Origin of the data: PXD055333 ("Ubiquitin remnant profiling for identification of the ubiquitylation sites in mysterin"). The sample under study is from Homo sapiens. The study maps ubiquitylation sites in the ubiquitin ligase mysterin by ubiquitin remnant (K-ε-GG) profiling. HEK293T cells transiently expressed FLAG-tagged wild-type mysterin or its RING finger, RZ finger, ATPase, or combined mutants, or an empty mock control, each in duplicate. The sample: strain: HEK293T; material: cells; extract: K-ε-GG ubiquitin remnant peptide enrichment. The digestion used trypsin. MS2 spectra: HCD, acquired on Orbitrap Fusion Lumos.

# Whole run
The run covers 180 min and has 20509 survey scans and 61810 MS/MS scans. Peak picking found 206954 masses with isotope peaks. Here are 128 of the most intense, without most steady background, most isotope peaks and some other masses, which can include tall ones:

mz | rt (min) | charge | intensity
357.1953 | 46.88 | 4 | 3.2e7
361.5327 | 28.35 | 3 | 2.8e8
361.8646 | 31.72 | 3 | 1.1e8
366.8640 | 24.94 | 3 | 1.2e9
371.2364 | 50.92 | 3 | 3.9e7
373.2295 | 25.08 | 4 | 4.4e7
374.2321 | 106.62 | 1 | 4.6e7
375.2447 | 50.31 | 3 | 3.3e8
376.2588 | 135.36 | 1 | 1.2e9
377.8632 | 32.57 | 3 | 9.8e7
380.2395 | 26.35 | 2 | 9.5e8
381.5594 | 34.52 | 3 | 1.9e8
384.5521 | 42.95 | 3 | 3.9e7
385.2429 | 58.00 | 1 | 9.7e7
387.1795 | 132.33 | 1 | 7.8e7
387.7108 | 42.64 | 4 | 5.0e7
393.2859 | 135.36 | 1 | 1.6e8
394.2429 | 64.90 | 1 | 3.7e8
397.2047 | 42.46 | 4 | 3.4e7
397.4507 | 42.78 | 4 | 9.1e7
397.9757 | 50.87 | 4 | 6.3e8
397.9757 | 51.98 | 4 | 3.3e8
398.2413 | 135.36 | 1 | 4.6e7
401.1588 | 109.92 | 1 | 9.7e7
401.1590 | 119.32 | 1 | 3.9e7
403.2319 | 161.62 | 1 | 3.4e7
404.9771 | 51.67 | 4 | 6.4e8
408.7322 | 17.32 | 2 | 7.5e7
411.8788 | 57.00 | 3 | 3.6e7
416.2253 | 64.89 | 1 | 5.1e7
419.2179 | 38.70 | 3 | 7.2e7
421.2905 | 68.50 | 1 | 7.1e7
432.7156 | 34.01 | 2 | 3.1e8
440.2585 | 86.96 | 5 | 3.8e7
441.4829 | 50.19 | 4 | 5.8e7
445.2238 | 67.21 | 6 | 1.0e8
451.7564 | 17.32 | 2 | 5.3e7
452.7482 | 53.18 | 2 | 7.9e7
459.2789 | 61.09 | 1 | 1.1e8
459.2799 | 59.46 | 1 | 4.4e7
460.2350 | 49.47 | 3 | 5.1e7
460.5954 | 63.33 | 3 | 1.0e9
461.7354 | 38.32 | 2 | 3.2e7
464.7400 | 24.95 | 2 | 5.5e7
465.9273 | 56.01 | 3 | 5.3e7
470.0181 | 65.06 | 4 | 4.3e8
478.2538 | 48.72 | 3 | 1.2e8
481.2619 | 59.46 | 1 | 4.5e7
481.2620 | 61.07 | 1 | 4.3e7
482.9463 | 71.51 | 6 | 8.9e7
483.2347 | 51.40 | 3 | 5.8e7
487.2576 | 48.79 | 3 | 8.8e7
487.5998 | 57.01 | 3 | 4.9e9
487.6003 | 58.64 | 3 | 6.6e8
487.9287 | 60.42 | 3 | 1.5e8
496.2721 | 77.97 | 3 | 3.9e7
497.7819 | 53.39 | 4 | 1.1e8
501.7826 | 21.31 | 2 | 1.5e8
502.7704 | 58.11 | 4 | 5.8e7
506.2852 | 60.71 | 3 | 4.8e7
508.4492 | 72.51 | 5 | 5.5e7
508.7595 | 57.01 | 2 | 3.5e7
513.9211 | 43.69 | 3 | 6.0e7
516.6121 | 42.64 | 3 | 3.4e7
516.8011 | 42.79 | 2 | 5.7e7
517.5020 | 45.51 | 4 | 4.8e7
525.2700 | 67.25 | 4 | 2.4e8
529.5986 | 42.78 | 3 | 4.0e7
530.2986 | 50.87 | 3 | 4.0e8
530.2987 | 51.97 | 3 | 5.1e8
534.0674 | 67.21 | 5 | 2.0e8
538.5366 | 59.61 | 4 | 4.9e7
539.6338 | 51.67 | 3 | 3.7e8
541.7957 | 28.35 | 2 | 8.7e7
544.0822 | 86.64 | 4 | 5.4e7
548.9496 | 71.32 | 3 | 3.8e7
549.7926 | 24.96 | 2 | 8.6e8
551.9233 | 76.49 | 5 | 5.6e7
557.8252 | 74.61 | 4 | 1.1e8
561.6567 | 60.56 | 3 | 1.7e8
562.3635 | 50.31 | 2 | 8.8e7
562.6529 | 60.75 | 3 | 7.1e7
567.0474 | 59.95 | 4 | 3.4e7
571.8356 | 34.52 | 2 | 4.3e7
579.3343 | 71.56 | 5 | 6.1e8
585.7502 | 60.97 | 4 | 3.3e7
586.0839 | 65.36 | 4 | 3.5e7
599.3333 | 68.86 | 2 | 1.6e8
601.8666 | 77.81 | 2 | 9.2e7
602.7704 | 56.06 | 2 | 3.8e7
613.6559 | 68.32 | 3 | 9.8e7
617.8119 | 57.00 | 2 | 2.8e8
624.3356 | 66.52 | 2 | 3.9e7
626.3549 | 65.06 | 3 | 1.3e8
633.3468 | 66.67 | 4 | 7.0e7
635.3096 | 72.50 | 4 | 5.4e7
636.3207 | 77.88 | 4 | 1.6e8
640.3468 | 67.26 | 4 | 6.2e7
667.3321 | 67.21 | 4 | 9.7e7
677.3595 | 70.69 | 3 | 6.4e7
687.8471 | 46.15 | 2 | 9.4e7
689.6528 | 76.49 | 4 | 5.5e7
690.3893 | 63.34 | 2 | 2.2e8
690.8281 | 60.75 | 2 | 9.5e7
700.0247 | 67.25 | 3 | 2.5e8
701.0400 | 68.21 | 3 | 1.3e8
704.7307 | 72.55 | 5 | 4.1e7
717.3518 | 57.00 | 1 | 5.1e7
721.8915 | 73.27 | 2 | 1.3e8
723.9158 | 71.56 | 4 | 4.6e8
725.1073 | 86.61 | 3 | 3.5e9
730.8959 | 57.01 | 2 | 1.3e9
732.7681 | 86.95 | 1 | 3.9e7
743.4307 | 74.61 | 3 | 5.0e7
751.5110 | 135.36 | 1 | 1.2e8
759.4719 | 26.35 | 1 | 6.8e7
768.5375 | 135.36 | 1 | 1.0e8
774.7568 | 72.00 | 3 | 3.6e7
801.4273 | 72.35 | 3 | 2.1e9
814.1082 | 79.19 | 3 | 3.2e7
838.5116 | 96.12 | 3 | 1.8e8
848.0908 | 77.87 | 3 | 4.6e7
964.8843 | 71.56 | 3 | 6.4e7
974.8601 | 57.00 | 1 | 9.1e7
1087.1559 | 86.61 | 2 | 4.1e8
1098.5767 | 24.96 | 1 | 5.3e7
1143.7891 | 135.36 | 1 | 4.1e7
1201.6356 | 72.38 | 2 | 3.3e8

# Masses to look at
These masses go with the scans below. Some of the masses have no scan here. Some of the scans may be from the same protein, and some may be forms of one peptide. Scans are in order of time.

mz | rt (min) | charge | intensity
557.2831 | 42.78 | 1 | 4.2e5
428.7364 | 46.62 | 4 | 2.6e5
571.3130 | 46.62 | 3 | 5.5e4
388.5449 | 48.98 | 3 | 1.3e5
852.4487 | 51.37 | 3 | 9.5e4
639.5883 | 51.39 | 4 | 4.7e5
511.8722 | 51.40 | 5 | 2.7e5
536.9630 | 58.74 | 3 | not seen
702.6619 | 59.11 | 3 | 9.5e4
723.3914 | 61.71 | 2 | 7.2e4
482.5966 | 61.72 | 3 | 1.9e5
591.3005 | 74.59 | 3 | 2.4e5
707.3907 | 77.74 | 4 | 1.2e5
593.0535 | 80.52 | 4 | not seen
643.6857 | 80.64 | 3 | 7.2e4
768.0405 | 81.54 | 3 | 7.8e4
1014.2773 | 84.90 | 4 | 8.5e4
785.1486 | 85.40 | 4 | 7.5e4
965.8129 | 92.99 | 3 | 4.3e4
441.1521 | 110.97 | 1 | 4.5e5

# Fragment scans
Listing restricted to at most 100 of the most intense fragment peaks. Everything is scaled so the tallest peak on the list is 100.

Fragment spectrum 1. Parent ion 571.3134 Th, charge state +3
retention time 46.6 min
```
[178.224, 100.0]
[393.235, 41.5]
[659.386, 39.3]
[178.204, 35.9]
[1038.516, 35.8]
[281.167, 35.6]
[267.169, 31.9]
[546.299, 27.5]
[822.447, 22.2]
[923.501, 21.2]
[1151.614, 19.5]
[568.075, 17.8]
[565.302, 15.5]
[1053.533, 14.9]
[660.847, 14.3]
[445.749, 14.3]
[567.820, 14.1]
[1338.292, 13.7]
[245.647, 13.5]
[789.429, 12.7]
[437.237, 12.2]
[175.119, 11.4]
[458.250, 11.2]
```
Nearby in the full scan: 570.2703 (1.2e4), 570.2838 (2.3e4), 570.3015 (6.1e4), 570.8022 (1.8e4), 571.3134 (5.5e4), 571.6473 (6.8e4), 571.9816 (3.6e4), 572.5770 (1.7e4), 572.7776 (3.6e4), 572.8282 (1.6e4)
Fragment ions:
175.119 → y1
546.299 → y3
659.386 → y4
822.447 → y5
923.501 → y6
1038.516 → y7
1151.614 → y8
393.235 → b3
245.647 → b4++
281.167 → b5++
789.429 → b7
445.749 → b8++
1053.533 → b9
437.237 → b8-NH3++
565.302 → precursor-H2O+++
Interpretation: RVHPALDTYIK(gg)ER
Estimated probability: 99%

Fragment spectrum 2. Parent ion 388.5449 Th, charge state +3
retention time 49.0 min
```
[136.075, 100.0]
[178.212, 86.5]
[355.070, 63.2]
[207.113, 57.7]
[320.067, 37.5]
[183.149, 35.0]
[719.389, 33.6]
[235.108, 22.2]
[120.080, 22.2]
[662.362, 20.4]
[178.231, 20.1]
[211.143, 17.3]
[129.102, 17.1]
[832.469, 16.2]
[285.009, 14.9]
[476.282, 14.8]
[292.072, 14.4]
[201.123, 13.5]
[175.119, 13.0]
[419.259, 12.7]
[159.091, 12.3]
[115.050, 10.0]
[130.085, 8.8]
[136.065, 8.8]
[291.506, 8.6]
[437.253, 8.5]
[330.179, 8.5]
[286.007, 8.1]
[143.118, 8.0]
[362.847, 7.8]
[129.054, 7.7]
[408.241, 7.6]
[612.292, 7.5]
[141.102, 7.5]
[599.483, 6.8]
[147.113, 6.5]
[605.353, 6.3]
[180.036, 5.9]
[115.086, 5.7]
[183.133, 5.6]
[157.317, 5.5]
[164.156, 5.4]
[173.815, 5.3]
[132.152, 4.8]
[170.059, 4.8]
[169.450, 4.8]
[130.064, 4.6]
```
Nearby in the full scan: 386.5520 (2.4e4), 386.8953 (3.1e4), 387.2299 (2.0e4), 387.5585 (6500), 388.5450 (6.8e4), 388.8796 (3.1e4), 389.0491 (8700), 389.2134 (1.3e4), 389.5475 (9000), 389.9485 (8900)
Fragment ions:
147.113 → y1
476.282 → y3
662.362 → y4
719.389 → y5
832.469 → y6
235.108 → b2
129.102 → y1-H2O
130.085 → y1-NH3
207.113 → a2
136.075 → immonium Y
159.091 → immonium W
Interpretation: YAPLGWSK(gg)K
Estimated probability: 99%

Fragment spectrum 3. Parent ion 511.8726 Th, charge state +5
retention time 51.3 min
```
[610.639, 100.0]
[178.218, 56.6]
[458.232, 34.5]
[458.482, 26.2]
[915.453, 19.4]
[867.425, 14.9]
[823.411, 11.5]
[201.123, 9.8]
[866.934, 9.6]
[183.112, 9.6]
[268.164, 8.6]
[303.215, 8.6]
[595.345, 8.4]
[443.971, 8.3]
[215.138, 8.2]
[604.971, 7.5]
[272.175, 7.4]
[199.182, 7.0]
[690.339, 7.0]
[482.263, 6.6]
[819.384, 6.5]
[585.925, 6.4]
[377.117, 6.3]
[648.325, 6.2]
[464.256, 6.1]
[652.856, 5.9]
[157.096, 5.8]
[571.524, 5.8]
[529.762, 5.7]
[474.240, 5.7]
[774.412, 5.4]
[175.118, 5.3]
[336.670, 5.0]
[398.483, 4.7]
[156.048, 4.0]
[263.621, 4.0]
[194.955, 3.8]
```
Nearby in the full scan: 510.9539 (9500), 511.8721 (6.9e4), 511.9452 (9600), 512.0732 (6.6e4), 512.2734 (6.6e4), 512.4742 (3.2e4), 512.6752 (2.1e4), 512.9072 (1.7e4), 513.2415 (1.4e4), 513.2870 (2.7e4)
Fragment ions:
175.118 → y1
303.215 → y2
690.339 → y5
819.384 → y6
474.240 → y7++
823.411 → y12++
866.934 → y13++
915.453 → y14++
610.639 → y14+++
648.325 → y15+++
336.670 → y5-H2O++
529.762 → y8-NH3++
482.263 → b5-H2O
595.345 → b6-H2O
201.123 → a2
215.138 → internal TL
Interpretation: EVVATLLPSAK(gg)EQQKEEEEKR
Estimated probability: 65%
Other possibilities: EVVATLLPSAKEQQK(gg)EEEEKR, probability 20%

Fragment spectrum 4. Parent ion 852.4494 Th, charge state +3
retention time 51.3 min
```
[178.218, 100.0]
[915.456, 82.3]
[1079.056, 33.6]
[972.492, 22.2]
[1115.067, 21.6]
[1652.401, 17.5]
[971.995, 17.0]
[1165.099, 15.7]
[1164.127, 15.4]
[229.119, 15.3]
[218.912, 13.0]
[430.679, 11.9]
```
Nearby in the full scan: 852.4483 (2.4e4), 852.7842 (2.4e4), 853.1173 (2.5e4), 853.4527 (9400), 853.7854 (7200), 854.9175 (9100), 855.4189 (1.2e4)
Fragment ions:
915.456 → y14++
971.995 → y15++
1079.056 → y17++
1164.127 → y19++
229.119 → b2
972.492 → y15++ iso1
Interpretation: EVVATLLPSAKEQQKEEEEK(gg)R
Estimated probability: 20%
Other possibilities: EVVATLLPSAK(gg)EQQKEEEEKR, probability 20%; EVVATLLPSAKEQQK(gg)EEEEKR, probability 20%

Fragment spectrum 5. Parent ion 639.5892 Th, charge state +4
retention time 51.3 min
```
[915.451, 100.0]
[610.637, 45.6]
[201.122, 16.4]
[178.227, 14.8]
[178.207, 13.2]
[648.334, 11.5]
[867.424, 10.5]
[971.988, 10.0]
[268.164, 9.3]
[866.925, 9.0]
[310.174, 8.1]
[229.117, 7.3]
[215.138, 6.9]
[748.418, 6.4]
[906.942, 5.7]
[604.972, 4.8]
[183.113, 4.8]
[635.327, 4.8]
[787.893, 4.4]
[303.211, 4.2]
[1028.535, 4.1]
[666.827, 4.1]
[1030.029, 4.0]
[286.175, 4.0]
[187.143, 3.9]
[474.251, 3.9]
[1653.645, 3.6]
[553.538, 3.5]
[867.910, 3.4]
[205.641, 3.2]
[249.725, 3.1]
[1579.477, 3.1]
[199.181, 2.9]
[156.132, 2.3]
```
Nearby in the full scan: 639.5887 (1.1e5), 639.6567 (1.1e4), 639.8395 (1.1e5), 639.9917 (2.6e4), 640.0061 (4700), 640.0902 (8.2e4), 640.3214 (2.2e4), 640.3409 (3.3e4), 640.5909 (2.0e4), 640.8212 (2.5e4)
Fragment ions:
303.211 → y2
474.251 → y7++
666.827 → y10++
787.893 → y11++
866.925 → y13++
915.451 → y14++
610.637 → y14+++
971.988 → y15++
648.334 → y15+++
1028.535 → y16++
229.117 → b2
906.942 → y14-NH3++
310.174 → b3-H2O
201.122 → a2
635.327 → precursor-NH3++++
187.143 → internal TL-CO
215.138 → internal TL
268.164 → internal ATL-H2O
286.175 → internal ATL
867.424 → y13++ iso1
Interpretation: EVVATLLPSAK(gg)EQQKEEEEKR
Estimated probability: 85%

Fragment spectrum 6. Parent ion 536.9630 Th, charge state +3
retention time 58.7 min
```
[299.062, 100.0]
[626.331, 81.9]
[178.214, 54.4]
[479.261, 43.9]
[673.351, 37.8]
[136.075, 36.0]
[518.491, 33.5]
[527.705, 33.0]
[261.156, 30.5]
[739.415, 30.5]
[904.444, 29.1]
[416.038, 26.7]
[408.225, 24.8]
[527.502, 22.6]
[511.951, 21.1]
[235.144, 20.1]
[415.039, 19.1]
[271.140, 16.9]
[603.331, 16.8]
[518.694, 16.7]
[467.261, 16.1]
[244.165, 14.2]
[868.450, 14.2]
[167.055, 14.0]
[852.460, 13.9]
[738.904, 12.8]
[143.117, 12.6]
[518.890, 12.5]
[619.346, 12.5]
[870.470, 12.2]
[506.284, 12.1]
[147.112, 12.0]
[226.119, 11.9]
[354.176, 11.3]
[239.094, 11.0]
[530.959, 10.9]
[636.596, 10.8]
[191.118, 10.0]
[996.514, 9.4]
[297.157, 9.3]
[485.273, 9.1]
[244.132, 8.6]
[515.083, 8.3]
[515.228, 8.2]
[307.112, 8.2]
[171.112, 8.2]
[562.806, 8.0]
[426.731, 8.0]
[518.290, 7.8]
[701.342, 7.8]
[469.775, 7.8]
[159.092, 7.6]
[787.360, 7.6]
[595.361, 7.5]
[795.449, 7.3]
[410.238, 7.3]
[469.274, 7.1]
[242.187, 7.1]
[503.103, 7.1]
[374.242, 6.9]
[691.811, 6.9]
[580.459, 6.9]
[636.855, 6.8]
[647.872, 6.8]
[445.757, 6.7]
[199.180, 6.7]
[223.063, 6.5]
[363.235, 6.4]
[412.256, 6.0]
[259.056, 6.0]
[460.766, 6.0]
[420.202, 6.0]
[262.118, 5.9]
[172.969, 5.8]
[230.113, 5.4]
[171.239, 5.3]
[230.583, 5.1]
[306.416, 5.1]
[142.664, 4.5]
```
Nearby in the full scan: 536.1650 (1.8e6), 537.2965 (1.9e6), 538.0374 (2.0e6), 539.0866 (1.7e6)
Fragment ions:
147.112 → y1
261.156 → y2
408.225 → y3
479.261 → y4
626.331 → y5
739.415 → y6
868.450 → y7
996.514 → y8
562.806 → y9++
619.346 → y10++
485.273 → b3
870.470 → b6
244.132 → y2-NH3
354.176 → b2-H2O
467.261 → b3-H2O
595.361 → b4-H2O
852.460 → b6-H2O
426.731 → b6-H2O++
530.959 → precursor-H2O+++
Interpretation: EK(gg)LKQELFAFNK
Estimated probability: 99%

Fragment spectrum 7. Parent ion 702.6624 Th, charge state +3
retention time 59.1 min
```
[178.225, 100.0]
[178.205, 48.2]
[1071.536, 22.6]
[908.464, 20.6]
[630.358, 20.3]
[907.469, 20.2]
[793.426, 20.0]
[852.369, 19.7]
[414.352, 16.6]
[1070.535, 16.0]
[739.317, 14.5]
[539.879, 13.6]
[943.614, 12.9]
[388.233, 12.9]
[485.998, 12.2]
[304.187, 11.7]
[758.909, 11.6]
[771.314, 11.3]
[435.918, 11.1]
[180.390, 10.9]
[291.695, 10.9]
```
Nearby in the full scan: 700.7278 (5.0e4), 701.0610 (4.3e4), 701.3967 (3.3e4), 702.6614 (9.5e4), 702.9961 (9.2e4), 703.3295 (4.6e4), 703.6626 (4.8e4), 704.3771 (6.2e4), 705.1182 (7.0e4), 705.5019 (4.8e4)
Fragment ions:
388.233 → y3
630.358 → y5
793.426 → y6
907.469 → y7
1070.535 → y8
852.369 → b6
Interpretation: K(gg)NYMSNPSYNYEIVNR
Estimated probability: 90%

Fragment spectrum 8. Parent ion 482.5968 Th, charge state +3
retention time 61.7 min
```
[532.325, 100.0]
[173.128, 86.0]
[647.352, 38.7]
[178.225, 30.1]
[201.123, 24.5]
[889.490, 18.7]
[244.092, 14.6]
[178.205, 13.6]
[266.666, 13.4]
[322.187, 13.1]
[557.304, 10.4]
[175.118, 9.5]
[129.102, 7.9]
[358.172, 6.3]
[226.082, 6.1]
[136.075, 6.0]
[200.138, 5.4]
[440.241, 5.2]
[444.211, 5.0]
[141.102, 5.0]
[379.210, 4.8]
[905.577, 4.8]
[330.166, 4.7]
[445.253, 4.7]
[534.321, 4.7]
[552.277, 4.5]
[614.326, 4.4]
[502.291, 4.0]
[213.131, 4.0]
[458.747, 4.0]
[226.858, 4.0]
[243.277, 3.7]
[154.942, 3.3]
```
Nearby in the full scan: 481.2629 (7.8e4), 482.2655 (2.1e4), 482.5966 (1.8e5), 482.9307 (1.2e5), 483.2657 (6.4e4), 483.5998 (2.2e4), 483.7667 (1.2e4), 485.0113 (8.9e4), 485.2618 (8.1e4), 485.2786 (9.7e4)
Fragment ions:
175.118 → y1
322.187 → y2
532.325 → y4
266.666 → y4++
647.352 → y5
889.490 → y6
445.253 → y6++
201.123 → b2
330.166 → b3
444.211 → b4
614.326 → y9-H2O++
173.128 → a2
226.082 → internal EN-H2O
244.092 → internal EN
358.172 → internal K(gg)D
Interpretation: TVENIK(gg)DPLFR
Estimated probability: 99%

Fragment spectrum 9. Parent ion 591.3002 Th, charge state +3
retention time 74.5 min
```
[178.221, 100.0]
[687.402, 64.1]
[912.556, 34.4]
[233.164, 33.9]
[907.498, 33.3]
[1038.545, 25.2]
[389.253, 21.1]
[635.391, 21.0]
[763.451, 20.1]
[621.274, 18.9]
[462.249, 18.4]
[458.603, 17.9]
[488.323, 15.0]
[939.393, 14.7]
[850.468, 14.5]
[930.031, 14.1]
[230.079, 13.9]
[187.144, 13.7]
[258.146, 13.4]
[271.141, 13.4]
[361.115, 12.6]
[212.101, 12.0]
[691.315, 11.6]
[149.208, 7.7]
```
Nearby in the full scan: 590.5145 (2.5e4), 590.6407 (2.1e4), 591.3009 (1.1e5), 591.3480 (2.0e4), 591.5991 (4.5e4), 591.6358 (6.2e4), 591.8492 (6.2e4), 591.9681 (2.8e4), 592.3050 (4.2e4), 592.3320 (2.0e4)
Fragment ions:
389.253 → y2
488.323 → y3
635.391 → y4
763.451 → y6
907.498 → y8
1038.545 → y9
621.274 → b5
233.164 → a2
Interpretation: FIDNMLMGSGAFVK(gg)K
Estimated probability: 90%
Other possibilities: FIDNMLMGSGAFVKK(gg), probability 5%

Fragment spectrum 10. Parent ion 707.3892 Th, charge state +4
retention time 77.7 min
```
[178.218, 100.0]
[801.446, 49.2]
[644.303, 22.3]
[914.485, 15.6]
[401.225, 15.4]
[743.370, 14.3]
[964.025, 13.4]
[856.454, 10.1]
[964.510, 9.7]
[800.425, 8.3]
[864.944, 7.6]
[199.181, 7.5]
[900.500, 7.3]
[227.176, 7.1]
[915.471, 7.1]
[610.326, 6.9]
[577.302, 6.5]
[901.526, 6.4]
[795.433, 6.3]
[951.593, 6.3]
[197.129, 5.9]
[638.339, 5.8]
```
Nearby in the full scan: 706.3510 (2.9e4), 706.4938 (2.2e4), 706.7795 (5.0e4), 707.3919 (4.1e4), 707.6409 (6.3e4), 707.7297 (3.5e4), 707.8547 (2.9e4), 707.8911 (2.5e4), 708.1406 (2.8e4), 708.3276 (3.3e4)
Fragment ions:
801.446 → y7
401.225 → y7++
900.500 → y8
197.129 → b2
795.433 → b7
638.339 → b10++
864.944 → b15++
914.485 → b16++
964.025 → b17++
Interpretation: VPQIEVETHK(gg)VAAPDVVVPTLDTVR
Estimated probability: 90%

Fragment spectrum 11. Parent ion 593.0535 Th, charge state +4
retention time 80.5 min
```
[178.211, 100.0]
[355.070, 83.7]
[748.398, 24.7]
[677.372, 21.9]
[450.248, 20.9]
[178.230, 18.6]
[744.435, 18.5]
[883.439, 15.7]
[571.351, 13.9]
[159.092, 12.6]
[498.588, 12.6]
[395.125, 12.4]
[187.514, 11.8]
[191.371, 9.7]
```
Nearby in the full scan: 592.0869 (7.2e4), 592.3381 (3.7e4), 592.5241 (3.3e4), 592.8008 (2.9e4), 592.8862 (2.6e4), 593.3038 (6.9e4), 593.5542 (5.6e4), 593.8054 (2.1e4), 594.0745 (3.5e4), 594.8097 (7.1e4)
Fragment ions:
450.248 → y3
677.372 → y5
748.398 → y6
883.439 → y14++
498.588 → b12+++
159.092 → immonium W
Interpretation: QNLFTTWSHHLQQANIQFR
Estimated probability: 90%

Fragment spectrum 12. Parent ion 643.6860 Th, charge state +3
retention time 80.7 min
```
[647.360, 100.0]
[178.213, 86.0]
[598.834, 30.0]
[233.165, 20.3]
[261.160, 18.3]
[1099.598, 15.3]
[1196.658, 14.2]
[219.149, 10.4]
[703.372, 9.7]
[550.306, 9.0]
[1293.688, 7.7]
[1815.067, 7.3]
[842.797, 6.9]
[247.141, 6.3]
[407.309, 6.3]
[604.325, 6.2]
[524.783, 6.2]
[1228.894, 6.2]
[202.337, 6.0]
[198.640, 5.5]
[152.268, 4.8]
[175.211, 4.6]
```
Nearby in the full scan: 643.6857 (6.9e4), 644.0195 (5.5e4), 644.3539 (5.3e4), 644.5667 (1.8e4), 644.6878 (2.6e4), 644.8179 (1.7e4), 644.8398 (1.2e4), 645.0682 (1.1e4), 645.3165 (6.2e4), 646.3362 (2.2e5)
Fragment ions:
604.325 → y5
1099.598 → y9
550.306 → y9++
1196.658 → y10
598.834 → y10++
647.360 → y11++
261.160 → b2
703.372 → y12-NH3++
233.165 → a2
Interpretation: IFVFEPPPGVK(gg)ANMLR
Estimated probability: 90%

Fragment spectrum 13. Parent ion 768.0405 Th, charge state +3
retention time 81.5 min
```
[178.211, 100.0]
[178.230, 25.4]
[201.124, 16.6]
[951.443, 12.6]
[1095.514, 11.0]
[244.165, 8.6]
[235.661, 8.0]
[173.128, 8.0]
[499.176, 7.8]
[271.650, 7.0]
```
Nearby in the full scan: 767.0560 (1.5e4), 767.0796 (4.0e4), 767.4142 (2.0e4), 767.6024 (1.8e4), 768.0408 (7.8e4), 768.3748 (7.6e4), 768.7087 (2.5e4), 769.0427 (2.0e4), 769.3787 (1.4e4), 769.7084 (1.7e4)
Fragment ions:
244.165 → y2
1095.514 → y7
951.443 → y15++
201.124 → b2
173.128 → a2
Interpretation: ISLSPFSTTDSAYEWK(gg)MPK
Estimated probability: 60%

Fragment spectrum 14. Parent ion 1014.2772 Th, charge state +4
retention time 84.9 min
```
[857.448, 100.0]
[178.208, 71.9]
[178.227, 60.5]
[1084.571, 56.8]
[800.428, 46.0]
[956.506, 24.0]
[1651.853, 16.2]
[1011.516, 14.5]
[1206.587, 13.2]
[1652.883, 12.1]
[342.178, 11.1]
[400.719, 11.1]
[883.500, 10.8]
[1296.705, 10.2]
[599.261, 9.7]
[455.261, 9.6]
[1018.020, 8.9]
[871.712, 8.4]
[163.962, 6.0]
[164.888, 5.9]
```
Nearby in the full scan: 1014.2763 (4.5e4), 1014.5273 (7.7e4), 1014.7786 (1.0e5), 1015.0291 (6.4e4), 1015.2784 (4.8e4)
Fragment ions:
800.428 → y7
400.719 → y7++
857.448 → y8
956.506 → y9
1084.571 → y11
342.178 → b4
455.261 → b5
1296.705 → b12
1651.853 → b16
1018.020 → b20++
Interpretation: AAQALSVQDK(gg)GLGGLQPAQSPPLSPEDSLGAVGPASLEQR
Estimated probability: 60%

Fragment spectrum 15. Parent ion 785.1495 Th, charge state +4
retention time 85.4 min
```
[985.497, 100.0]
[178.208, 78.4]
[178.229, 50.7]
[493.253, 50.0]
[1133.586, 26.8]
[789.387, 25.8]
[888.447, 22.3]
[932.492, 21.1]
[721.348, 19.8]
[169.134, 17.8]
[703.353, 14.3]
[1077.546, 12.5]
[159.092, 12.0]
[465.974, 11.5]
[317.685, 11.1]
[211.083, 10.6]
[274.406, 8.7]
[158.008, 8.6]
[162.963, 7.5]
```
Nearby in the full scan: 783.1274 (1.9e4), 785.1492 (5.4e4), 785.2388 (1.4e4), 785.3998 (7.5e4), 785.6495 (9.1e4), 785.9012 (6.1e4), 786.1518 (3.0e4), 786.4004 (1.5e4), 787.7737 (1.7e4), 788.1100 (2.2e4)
Fragment ions:
789.387 → y6
888.447 → y7
985.497 → y8
493.253 → y8++
932.492 → b8
1133.586 → b10
159.092 → immonium W
Interpretation: AMSRPILYSNWLSK(gg)DYIPVDQEELR
Estimated probability: 60%

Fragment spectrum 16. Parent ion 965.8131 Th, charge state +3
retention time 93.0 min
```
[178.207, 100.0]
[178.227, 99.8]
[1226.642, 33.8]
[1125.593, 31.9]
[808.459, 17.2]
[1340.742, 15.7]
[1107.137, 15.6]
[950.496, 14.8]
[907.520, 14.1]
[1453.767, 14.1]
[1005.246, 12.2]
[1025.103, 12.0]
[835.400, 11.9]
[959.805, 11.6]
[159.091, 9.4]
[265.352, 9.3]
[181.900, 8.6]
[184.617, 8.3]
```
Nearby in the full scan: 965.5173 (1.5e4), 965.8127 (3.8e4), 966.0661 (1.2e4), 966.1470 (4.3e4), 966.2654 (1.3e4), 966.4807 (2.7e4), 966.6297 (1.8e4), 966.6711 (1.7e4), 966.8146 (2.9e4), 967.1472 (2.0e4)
Fragment ions:
808.459 → y5
907.520 → y6
1125.593 → y8
1226.642 → y9
1453.767 → y11
835.400 → b15++
959.805 → precursor-H2O+++
Interpretation: DMTPLKPAEMQEANLTSMVLFMK(gg)R
Estimated probability: 60%

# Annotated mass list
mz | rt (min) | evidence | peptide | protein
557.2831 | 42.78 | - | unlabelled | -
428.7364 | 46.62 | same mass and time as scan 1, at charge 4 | RVHPALDTYIK(gg)ER | TEX264
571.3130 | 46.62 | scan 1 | RVHPALDTYIK(gg)ER | TEX264
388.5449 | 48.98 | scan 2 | YAPLGWSK(gg)K | DYNC1H1
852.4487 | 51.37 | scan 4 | EVVATLLPSAKEQQKEEEEK(gg)R (only a guess) | MOSPD1, if the peptide is right
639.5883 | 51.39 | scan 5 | EVVATLLPSAK(gg)EQQKEEEEKR | MOSPD1
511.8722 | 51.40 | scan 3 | EVVATLLPSAK(gg)EQQKEEEEKR (site uncertain) | MOSPD1
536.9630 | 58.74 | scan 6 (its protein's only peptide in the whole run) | EK(gg)LKQELFAFNK | LLGL1 (rests on one peptide)
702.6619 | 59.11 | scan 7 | K(gg)NYMSNPSYNYEIVNR | DYNC1H1
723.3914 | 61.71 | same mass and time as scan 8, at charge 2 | TVENIK(gg)DPLFR | DYNC1H1
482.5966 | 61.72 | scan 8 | TVENIK(gg)DPLFR | DYNC1H1
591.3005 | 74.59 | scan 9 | FIDNMLMGSGAFVK(gg)K (site uncertain) | DICER1
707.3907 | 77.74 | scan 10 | VPQIEVETHK(gg)VAAPDVVVPTLDTVR | DYNC1H1
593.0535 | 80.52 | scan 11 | QNLFTTWSHHLQQANIQFR | DYNC1H1
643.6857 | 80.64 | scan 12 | IFVFEPPPGVK(gg)ANMLR | DYNC1H1
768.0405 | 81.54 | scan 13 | ISLSPFSTTDSAYEWK(gg)MPK (uncertain) | DICER1, if the peptide is right
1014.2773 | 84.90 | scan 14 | AAQALSVQDK(gg)GLGGLQPAQSPPLSPEDSLGAVGPASLEQR (uncertain) | SLC19A1, if the peptide is right
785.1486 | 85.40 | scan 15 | AMSRPILYSNWLSK(gg)DYIPVDQEELR (uncertain) | DYNC1H1, if the peptide is right
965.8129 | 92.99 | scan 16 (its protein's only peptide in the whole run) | DMTPLKPAEMQEANLTSMVLFMK(gg)R (uncertain) | DHX32, if the peptide is right (rests on one peptide)
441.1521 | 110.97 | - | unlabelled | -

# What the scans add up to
- Scans 2, 7, 8, 10, 11 and 12: 6 peptides of Cytoplasmic dynein 1 heavy chain 1 (DYNC1H1, Q14204). These scans cover residues 2552-2576, 3369-3384, 3526-3544, 4144-4159, 4196-4204 and 4401-4411 of its 4646 residues. Scan 15 may belong here too.